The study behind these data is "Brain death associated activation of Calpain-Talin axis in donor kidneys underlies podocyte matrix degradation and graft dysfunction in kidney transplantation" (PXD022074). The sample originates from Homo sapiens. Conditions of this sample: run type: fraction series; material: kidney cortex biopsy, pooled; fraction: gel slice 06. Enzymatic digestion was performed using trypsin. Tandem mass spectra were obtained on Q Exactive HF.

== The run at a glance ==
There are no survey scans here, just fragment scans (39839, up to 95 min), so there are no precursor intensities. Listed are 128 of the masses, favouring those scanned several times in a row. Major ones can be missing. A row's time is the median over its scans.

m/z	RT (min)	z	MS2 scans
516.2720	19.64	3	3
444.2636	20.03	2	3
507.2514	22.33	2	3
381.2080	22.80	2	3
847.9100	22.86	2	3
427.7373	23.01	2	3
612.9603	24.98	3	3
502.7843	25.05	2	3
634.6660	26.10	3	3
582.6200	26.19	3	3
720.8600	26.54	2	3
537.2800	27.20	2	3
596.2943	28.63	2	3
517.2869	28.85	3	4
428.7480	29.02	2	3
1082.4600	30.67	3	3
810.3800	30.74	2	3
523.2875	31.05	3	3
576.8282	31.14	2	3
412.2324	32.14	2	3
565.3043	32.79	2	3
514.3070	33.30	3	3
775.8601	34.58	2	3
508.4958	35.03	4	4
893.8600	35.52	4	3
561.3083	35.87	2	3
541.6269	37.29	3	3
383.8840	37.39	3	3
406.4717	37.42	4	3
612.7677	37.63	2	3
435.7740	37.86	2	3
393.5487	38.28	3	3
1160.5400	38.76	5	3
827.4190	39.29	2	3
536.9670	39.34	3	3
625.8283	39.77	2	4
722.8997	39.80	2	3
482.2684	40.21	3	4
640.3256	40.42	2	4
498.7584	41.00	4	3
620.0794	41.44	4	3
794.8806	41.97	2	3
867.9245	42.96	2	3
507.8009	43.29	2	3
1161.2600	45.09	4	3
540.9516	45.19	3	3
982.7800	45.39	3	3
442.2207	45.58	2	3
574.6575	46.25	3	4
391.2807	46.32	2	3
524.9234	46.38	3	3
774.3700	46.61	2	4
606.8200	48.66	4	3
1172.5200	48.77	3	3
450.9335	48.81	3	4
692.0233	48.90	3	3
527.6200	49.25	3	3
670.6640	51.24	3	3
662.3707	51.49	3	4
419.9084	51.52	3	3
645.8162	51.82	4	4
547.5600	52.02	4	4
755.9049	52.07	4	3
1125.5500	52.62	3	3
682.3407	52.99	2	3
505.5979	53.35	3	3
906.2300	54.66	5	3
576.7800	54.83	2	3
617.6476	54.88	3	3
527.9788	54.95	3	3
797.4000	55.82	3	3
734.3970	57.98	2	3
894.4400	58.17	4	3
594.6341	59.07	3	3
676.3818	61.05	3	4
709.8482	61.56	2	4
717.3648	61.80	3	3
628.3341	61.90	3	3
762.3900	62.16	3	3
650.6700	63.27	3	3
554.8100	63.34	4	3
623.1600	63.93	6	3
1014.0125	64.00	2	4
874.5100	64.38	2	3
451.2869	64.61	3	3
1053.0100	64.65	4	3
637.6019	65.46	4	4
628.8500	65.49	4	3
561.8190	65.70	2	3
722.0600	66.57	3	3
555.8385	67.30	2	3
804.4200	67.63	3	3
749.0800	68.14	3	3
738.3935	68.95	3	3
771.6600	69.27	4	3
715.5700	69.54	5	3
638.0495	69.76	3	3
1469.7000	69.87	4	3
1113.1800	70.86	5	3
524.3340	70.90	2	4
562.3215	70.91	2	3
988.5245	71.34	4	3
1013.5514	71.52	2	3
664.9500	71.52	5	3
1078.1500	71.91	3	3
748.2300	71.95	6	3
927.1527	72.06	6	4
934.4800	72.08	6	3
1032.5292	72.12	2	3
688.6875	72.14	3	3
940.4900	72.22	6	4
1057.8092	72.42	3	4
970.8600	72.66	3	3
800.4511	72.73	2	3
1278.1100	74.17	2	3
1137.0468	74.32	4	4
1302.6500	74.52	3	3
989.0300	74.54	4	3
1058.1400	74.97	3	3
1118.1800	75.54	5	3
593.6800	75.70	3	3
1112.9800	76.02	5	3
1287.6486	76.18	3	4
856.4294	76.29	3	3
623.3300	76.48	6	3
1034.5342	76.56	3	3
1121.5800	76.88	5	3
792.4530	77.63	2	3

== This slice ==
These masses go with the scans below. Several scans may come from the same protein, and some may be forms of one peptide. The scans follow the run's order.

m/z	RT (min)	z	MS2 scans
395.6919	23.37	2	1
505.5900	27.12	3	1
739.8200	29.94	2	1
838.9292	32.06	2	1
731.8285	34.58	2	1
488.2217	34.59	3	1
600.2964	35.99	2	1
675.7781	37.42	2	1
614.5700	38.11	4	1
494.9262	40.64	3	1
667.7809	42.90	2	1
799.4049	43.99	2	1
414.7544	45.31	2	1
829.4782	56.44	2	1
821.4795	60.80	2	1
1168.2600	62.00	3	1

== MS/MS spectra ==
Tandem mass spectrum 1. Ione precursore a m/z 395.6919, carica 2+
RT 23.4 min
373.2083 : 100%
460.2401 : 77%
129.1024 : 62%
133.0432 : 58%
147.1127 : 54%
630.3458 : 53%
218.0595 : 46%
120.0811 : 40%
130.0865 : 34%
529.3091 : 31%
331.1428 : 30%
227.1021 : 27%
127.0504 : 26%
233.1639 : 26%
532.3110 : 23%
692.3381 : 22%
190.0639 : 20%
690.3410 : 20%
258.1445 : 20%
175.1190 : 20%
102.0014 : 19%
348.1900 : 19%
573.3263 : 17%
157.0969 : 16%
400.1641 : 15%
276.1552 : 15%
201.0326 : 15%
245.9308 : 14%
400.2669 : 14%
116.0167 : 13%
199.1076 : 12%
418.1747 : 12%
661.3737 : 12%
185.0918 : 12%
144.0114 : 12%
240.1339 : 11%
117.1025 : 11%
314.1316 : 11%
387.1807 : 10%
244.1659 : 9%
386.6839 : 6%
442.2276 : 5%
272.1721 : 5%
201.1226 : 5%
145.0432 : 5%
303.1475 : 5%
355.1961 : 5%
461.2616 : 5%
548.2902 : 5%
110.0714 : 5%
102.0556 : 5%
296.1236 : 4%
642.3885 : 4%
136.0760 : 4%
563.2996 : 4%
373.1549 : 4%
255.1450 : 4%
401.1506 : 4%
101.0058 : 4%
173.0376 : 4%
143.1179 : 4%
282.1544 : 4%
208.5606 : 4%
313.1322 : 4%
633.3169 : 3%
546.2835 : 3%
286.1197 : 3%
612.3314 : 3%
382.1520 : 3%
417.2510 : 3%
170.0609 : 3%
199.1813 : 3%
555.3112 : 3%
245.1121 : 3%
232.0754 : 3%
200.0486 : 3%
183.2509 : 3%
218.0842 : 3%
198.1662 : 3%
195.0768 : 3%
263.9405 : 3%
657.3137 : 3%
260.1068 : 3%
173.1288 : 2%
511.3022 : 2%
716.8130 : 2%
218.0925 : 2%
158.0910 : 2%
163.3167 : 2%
Peak identities: y(1) (147.1127), y(2) (276.1552), y(3) (373.2083), y(4) (460.2401), y(5) (573.3263), y(6) (630.3458), b(2) (218.0595), b(3) (331.1428), b(4) (418.1747), y(1)-H2O (129.1024), y(1)-NH3 (130.0865), y(2)-H2O (258.1445), y(3)-H2O (355.1961), y(4)-H2O (442.2276), y(5)-H2O (555.3112), y(6)-H2O (612.3314), b(2)-H2O (200.0486), b(3)-H2O (313.1322), b(4)-H2O (400.1641), a(1) (133.0432), a(2) (190.0639), a(3) (303.1475), prec-H2O(2+) (386.6839), prec-NH3(2+) (387.1807), int. SP-CO (157.0969), int. LS-CO (173.1288), int. SP (185.0918), int. PE-CO (199.1076), int. LS (201.1226), int. PE (227.1021), immonium E (102.0556)
Potential peptides:
  C[Carbamidomethyl]GLSPEK, probability 0.99
Protein: Aldehyde oxidase (AOX1, Q06278)

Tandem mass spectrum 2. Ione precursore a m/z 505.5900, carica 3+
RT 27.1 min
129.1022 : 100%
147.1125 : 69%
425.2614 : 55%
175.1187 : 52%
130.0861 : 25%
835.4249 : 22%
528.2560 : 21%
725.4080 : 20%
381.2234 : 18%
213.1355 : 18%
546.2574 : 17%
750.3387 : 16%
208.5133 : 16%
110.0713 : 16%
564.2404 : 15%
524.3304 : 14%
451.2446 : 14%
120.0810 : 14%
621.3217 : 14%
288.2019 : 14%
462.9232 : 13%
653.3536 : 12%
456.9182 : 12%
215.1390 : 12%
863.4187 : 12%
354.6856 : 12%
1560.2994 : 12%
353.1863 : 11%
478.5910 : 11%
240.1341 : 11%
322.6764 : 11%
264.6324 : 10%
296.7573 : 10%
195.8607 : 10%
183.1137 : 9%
Peak identities: y(1) (175.1187), y(2) (288.2019), y(3) (425.2614), y(3)(2+) (213.1355), y(4) (524.3304), y(6) (725.4080), b(3)-H2O (381.2234), b(4)-H2O (528.2560), b(4)-H2O(2+) (264.6324), a(2) (215.1390), immonium H (110.0713)
Potential peptides:
  ELRM[Oxidation]PM[Oxidation]SNVHLR, probability 0.90
Protein: Aldehyde oxidase (AOX1, Q06278)

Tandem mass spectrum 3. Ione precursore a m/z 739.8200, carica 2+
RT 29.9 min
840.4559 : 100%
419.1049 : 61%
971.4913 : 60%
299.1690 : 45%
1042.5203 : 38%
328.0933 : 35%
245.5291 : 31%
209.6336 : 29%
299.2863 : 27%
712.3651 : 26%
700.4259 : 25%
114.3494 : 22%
Peak identities: y(7) (840.4559), y(8) (971.4913), y(9) (1042.5203), b(3)-H2O (419.1049)
Potential peptides:
  EC[Carbamidomethyl]M[Oxidation]AMSSYSLRK, probability 0.90
Protein: Aldehyde oxidase (AOX1, Q06278)

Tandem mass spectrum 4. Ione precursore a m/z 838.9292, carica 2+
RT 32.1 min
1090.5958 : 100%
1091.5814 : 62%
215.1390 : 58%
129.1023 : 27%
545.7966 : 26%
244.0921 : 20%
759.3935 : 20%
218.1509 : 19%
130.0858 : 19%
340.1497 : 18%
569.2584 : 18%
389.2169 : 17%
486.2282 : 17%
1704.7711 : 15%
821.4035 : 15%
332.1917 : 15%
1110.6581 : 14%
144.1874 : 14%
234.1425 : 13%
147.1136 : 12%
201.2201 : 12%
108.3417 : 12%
Peak identities: y(1) (147.1136), y(2) (218.1509), y(3) (332.1917), y(9) (1090.5958), y(9)(2+) (545.7966), b(4) (486.2282), y(1)-H2O (129.1023), y(1)-NH3 (130.0858), b(3)-H2O (340.1497), b(5)-H2O (569.2584), a(2) (215.1390), int. DQ (244.0921)
Potential peptides:
  EIDQTPYKQEINAK, probability 0.90
Protein: Aldehyde oxidase (AOX1, Q06278)

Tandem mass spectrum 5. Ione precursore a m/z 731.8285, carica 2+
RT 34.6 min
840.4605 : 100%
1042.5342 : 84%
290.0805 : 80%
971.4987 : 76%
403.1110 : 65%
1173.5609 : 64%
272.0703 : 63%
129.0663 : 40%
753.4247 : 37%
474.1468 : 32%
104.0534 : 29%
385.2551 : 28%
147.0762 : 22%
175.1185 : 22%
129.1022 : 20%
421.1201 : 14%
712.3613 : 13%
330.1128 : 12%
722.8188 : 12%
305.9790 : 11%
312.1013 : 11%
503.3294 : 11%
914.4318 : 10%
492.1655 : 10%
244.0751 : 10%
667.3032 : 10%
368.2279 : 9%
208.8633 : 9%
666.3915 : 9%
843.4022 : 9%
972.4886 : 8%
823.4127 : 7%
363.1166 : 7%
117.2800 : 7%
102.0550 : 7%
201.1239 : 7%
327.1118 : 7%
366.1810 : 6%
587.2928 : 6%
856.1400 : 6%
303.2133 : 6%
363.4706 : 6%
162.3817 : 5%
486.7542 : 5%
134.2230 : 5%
Compared with scan 3, the neutral mass is about 15.98 Da lighter. Shared peaks include that scan's y(7), y(8) and y(9).
Peak identities: y(2) (303.2133), y(4) (503.3294), y(5) (666.3915), y(6) (753.4247), y(7) (840.4605), y(8) (971.4987), y(9) (1042.5342), y(10) (1173.5609), y(10)(2+) (587.2928), y(11)(2+) (667.3032), b(2) (290.0805), b(3) (421.1201), y(1)-H2O (129.1022), b(2)-H2O (272.0703), b(3)-H2O (403.1110), b(4)-H2O (474.1468), a(1) (102.0550), prec-H2O(2+) (722.8188), int. SL (201.1239), int. C[Carbamidomethyl]MA (363.1166), immonium M (104.0534)
Potential peptides:
  EC[Carbamidomethyl]MAMSSYSLRK, probability 0.99
Protein: Aldehyde oxidase (AOX1, Q06278)

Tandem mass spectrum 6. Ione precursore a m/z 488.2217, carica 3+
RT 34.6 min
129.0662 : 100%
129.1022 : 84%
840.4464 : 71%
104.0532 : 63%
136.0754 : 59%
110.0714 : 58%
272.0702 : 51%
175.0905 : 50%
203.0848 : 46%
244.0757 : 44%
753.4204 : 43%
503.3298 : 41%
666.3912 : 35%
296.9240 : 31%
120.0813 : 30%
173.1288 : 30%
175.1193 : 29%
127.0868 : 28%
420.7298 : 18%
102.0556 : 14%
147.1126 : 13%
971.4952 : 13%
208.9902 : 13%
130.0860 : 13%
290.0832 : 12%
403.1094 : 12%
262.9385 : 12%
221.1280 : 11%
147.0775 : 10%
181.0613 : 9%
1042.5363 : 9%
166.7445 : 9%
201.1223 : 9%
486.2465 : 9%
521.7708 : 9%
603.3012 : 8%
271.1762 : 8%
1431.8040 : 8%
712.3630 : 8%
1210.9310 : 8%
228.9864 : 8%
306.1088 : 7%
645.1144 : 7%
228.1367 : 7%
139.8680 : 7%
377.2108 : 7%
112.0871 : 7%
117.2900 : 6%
The same neutral mass as scan 5, at another charge and at about the same time. Shared peaks include scan 5's b(2), y(4), y(5), y(6), y(7), y(8) and y(9).
Peak identities: y(1) (147.1126), y(4) (503.3298), y(5) (666.3912), y(6) (753.4204), y(6)(2+) (377.2108), y(7) (840.4464), y(7)(2+) (420.7298), y(8) (971.4952), y(8)(2+) (486.2465), y(9) (1042.5363), y(9)(2+) (521.7708), b(2) (290.0832), y(1)-H2O (129.1022), y(1)-NH3 (130.0860), b(2)-H2O (272.0702), b(3)-H2O (403.1094), a(1) (102.0556), int. SL-CO (173.1288), int. MA-CO (175.0905), int. SL (201.1223), int. MA (203.0848), int. MSS (306.1088), immonium M (104.0532), immonium R-NH3 (112.0871), immonium Y (136.0754)
Potential peptides:
  EC[Carbamidomethyl]MAMSSYSLRK, probability 0.99
Protein: Aldehyde oxidase (AOX1, Q06278)

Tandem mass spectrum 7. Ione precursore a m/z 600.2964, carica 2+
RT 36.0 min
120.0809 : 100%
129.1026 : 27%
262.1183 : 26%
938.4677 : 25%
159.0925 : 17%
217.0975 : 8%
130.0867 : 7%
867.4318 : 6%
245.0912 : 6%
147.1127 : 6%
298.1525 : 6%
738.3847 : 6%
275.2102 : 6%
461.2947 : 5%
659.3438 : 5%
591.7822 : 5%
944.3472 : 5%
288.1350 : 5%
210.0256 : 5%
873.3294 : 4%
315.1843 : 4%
Peak identities: y(1) (147.1127), y(2) (275.2102), y(3) (461.2947), y(5) (738.3847), y(6) (867.4318), y(7) (938.4677), b(2) (262.1183), y(1)-H2O (129.1026), y(1)-NH3 (130.0867), b(2)-NH3 (245.0912), prec-NH3(2+) (591.7822), immonium F (120.0809), immonium W (159.0925)
Potential peptides:
  FNAENYWKK, probability 0.99
Protein: Aldehyde oxidase (AOX1, Q06278)

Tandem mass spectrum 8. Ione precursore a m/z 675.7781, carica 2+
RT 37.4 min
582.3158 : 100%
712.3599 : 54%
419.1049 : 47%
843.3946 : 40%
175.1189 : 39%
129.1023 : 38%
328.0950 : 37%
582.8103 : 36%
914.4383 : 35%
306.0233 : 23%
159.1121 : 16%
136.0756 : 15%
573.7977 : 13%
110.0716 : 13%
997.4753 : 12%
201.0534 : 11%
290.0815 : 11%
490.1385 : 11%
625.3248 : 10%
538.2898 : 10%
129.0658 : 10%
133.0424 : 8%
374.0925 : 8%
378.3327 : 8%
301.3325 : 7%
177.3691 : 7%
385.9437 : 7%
Relative to scan 3, this peptide measures about 128.08 Da lighter. Shifted by that mass: that scan's y(7) to 712.3599 (y(6) here), y(8) to 843.3946 (y(7) here), y(9) to 914.4383 (y(8) here).
Peak identities: y(1) (175.1189), y(4) (538.2898), y(5) (625.3248), y(6) (712.3599), y(7) (843.3946), y(8) (914.4383), b(2) (290.0815), y(9)-CH4SO (997.4753), b(3)-H2O (419.1049), b(4)-H2O (490.1385), immonium C(cam) (133.0424), immonium Y (136.0756)
Potential peptides:
  EC[Carbamidomethyl]M[Oxidation]AMSSYSLR, probability 0.99
Protein: Aldehyde oxidase (AOX1, Q06278)

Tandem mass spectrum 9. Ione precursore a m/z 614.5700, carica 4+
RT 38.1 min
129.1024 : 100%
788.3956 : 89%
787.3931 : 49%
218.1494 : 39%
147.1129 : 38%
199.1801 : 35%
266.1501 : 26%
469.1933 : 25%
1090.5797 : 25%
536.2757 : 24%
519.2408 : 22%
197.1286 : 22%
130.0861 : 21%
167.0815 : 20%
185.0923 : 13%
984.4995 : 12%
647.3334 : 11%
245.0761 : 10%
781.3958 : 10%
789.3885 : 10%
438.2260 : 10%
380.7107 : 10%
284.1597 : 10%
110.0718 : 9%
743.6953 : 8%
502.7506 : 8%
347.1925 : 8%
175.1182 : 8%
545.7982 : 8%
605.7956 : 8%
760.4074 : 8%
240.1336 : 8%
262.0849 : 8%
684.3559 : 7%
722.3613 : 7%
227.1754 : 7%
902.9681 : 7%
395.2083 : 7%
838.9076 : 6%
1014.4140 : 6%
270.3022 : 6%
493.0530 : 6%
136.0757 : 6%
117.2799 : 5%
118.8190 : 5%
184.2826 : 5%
Relative to scan 4, this peptide measures about 778.41 Da heavier. Recurring here: scan 4's y(1), y(2), y(9) and y(9)(2+).
Peak identities: y(1) (147.1129), y(2) (218.1494), y(9) (1090.5797), y(9)(2+) (545.7982), y(15)(2+) (902.9681), y(16)(2+) (984.4995), y(18)(3+) (743.6953), y(19)(3+) (781.3958), b(2) (227.1754), y(1)-H2O (129.1024), y(1)-NH3 (130.0861), y(6)-H2O (684.3559), b(8)-NH3(2+) (502.7506), a(2) (199.1801), immonium Y (136.0757)
Potential peptides:
  IINM[Oxidation]YKEIDQTPYKQEINAK, probability 0.90
Protein: Aldehyde oxidase (AOX1, Q06278)

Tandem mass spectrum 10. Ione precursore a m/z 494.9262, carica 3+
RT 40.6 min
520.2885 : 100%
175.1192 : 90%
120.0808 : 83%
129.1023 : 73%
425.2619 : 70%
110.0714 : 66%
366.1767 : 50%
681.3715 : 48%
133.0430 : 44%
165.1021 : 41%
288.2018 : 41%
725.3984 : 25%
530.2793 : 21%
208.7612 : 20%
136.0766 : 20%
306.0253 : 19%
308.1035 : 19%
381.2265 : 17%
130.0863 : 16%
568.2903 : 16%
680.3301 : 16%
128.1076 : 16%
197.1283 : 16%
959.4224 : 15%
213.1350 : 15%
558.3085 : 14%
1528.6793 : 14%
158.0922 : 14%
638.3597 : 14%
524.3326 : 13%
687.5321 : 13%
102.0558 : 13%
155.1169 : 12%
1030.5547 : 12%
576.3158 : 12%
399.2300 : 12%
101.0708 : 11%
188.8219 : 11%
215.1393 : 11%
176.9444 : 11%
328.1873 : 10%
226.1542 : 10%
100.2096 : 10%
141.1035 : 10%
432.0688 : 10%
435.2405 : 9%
Against scan 2, the neutral mass is about 31.99 Da lighter. Shared peaks include scan 2's y(1), y(2), y(3), y(3)(2+), y(4) and y(6).
Peak identities: y(1) (175.1192), y(2) (288.2018), y(3) (425.2619), y(3)(2+) (213.1350), y(4) (524.3326), y(6) (725.3984), b(3) (399.2300), b(4) (530.2793), y(1)-NH3 (158.0922), b(3)-H2O (381.2265), a(1) (102.0558), a(2) (215.1393), immonium H (110.0714)
Potential peptides:
  ELRMPMSNVHLR, probability 0.99
Protein: Aldehyde oxidase (AOX1, Q06278)

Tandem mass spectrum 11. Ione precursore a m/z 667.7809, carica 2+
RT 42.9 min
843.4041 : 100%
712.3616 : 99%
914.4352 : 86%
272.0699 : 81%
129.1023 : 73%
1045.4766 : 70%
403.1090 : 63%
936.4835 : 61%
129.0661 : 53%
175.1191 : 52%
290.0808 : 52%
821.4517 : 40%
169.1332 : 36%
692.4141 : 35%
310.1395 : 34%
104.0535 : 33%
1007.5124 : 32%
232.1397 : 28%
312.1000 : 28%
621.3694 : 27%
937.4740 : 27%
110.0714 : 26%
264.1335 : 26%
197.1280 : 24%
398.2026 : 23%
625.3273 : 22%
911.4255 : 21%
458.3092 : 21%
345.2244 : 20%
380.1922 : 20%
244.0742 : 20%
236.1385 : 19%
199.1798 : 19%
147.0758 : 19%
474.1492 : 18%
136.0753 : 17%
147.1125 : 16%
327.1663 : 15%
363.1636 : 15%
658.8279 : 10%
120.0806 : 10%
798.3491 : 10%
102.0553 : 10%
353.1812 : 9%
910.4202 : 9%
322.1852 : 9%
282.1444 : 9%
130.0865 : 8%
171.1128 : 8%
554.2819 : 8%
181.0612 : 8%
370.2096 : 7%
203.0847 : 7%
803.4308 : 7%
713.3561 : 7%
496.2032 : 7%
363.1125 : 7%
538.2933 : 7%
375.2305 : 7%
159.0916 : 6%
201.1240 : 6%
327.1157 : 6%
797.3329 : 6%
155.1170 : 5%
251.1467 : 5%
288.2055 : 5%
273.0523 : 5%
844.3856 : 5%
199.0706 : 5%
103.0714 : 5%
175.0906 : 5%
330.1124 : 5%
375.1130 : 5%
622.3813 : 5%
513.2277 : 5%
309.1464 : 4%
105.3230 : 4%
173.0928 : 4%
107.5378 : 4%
Relative to scan 8, this peptide measures about 15.99 Da lighter. Recurring here: that scan's b(2), y(1), y(4), y(5), y(6), y(7) and y(8).
Peak identities: y(1) (175.1191), y(2) (288.2055), y(3) (375.2305), y(4) (538.2933), y(5) (625.3273), y(6) (712.3616), y(7) (843.4041), y(8) (914.4352), y(9) (1045.4766), b(2) (290.0808), b(2)-H2O (272.0699), b(3)-H2O (403.1090), b(4)-H2O (474.1492), a(1) (102.0553), int. MA-CO (175.0906), int. SL (201.1240), int. MA (203.0847), int. C[Carbamidomethyl]MA (363.1125), immonium M (104.0535), immonium Y (136.0753)
Potential peptides:
  EC[Carbamidomethyl]MAMSSYSLR, probability 0.99
Protein: Aldehyde oxidase (AOX1, Q06278)

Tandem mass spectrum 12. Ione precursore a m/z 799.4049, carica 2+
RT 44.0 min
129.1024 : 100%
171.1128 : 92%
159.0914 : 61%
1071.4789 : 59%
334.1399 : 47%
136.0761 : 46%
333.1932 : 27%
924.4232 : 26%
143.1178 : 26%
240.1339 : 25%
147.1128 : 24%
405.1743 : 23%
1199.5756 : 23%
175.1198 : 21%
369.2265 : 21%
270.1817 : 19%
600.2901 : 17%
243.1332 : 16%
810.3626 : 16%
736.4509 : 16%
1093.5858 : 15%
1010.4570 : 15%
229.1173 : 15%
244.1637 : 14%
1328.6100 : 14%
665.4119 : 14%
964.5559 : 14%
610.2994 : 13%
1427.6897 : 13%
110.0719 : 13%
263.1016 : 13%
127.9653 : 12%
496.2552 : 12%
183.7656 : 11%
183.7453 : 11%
Peak identities: y(1) (147.1128), y(2) (333.1932), y(3) (496.2552), y(4) (610.2994), y(6) (810.3626), y(7) (924.4232), y(8) (1071.4789), y(9) (1199.5756), y(9)(2+) (600.2901), y(10) (1328.6100), y(11) (1427.6897), b(2) (171.1128), b(3) (270.1817), y(1)-H2O (129.1024), a(2) (143.1178), int. VE (229.1173), immonium Y (136.0761), immonium W (159.0914)
Potential peptides:
  VAVEKFNAENYWK, probability 0.99
Protein: Aldehyde oxidase (AOX1, Q06278)

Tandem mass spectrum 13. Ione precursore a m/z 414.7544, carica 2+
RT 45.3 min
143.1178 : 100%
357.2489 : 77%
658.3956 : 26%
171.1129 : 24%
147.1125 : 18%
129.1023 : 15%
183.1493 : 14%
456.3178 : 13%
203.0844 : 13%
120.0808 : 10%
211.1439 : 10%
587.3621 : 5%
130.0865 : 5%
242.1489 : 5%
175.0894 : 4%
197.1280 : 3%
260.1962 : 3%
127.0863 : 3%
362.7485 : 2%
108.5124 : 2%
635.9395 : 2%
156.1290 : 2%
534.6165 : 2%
Peak identities: y(1) (147.1125), y(2) (260.1962), y(3) (357.2489), y(4) (456.3178), y(5) (587.3621), y(6) (658.3956), b(2) (171.1129), b(3) (242.1489), y(1)-H2O (129.1023), y(1)-NH3 (130.0865), a(2) (143.1178), int. AM-CO (175.0894), int. PL-CO (183.1493), int. VP (197.1280), int. AM (203.0844), int. PL (211.1439)
Potential peptides:
  GLAMVPLK, probability 0.99
Protein: Aldehyde oxidase (AOX1, Q06278)

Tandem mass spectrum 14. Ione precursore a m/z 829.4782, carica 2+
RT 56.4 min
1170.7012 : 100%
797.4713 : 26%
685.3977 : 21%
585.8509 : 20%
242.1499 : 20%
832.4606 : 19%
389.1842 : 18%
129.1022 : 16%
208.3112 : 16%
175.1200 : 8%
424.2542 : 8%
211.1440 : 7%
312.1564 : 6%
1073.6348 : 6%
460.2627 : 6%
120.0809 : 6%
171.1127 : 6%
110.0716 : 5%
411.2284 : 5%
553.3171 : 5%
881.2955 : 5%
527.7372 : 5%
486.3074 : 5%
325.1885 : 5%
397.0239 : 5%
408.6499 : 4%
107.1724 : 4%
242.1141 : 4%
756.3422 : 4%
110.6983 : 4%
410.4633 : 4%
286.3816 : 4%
Peak identities: y(1) (175.1200), y(7) (685.3977), y(8) (832.4606), y(10) (1073.6348), y(11) (1170.7012), y(11)(2+) (585.8509), b(2) (171.1127), b(3) (242.1499), b(4) (389.1842), b(4)-CH4SO (325.1885), b(5)-CH4SO (424.2542), prec-CH4SO(2+) (797.4713), int. PL (211.1440), int. PLKF (486.3074), immonium F (120.0809)
Potential peptides:
  GLAM[Oxidation]VPLKFPVGLGSR, probability 0.99
Protein: Aldehyde oxidase (AOX1, Q06278)

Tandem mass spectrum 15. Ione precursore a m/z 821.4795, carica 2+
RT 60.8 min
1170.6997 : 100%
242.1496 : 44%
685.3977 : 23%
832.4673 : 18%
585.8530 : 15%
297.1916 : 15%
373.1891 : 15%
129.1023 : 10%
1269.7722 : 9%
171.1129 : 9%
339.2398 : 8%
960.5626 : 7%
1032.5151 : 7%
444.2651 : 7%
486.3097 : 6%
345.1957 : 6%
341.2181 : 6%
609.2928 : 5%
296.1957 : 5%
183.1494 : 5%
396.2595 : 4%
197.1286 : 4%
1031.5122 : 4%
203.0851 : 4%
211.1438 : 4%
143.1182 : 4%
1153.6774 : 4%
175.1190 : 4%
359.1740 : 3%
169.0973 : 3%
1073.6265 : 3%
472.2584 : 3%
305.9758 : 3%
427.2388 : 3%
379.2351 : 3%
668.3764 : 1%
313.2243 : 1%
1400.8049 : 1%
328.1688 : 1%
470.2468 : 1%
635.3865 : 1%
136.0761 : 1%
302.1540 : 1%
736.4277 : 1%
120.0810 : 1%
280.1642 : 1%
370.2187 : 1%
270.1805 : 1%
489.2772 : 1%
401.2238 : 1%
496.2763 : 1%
Relative to scan 14, this peptide measures about 16.00 Da lighter. Recurring here: scan 14's b(2), b(3), y(1), y(7), y(8), y(11) and y(11)(2+). Shifted by that mass: that scan's b(4) to 373.1891.
Peak identities: y(1) (175.1190), y(5) (489.2772), y(7) (685.3977), y(8) (832.4673), y(9) (960.5626), y(11) (1170.6997), y(11)(2+) (585.8530), y(12) (1269.7722), y(12)(2+) (635.3865), y(13) (1400.8049), y(14)(2+) (736.4277), b(2) (171.1129), b(3) (242.1496), b(4) (373.1891), b(5) (472.2584), b(11) (1153.6774), y(7)-NH3 (668.3764), a(2) (143.1182), a(4) (345.1957), a(5) (444.2651), int. PL-CO (183.1494), int. VP (197.1286), int. AM (203.0851), int. PL (211.1438), int. VGL (270.1805), int. AMV (302.1540), int. MVP (328.1688), int. PLK (339.2398), int. PLKF (486.3097), immonium F (120.0810)
Potential peptides:
  GLAMVPLKFPVGLGSR, probability 0.99
Protein: Aldehyde oxidase (AOX1, Q06278)

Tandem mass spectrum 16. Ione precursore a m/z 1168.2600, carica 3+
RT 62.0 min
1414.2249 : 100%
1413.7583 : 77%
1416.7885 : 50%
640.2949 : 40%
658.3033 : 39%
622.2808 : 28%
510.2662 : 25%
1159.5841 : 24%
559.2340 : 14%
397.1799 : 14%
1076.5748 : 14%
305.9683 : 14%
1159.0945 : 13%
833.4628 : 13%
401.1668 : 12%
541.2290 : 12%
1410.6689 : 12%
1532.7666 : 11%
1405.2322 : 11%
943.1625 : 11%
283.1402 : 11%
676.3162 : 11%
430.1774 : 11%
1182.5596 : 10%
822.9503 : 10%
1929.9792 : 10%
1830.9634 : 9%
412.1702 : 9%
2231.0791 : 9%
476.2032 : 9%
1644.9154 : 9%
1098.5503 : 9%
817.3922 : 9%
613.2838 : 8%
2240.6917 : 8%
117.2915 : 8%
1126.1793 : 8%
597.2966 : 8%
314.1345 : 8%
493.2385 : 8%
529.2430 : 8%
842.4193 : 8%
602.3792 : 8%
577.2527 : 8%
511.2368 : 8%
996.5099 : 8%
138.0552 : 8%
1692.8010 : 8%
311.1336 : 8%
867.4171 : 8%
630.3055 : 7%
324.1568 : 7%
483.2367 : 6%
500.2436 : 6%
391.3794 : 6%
Peak identities: y(5) (602.3792), y(7) (833.4628), y(9) (1076.5748), y(13) (1416.7885), y(15) (1644.9154), y(15)(2+) (822.9503), y(17) (1830.9634), y(23)(2+) (1159.0945), y(28)(2+) (1413.7583), b(5) (476.2032), b(6) (577.2527), b(7) (676.3162), y(28)-NH3(2+) (1405.2322), b(6)-H2O (559.2340), b(7)-H2O (658.3033), int. PNA (283.1402), int. DLN[Deamidated]G (401.1668), int. PNANI (510.2662), int. PNANIS (597.2966)
Potential peptides:
  GTSTETVPNANISGGSVVADLN[Deamidated]GLAVKDAC[Carbamidomethyl]QTLLK selected as M+1, probability 0.90
Protein: Aldehyde oxidase (AOX1, Q06278)

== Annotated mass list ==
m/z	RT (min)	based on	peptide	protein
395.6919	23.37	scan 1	C[Carbamidomethyl]GLSPEK	AOX1
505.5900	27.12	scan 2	ELRM[Oxidation]PM[Oxidation]SNVHLR	AOX1
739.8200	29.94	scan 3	EC[Carbamidomethyl]M[Oxidation]AMSSYSLRK	AOX1
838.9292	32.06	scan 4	EIDQTPYKQEINAK	AOX1
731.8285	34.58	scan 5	EC[Carbamidomethyl]MAMSSYSLRK	AOX1
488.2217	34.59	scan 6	EC[Carbamidomethyl]MAMSSYSLRK	AOX1
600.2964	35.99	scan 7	FNAENYWKK	AOX1
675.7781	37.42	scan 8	EC[Carbamidomethyl]M[Oxidation]AMSSYSLR	AOX1
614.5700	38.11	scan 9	IINM[Oxidation]YKEIDQTPYKQEINAK	AOX1
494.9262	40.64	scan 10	ELRMPMSNVHLR	AOX1
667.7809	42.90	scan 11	EC[Carbamidomethyl]MAMSSYSLR	AOX1
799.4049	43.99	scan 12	VAVEKFNAENYWK	AOX1
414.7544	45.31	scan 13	GLAMVPLK	AOX1
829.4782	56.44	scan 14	GLAM[Oxidation]VPLKFPVGLGSR	AOX1
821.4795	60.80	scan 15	GLAMVPLKFPVGLGSR	AOX1
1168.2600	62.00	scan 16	GTSTETVPNANISGGSVVADLN[Deamidated]GLAVKDAC[Carbamidomethyl]QTLLK selected as M+1	AOX1

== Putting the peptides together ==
- Scans 1, 2, 3, 4, 5, 6, 7, 8, 9, 10, 11, 12, 13, 14, 15 and 16: 11 peptides of Aldehyde oxidase (AOX1, Q06278). These scans cover residues 943-949, 952-971, 979-1004, 1006-1021 and 1062-1108 of its 1338 residues.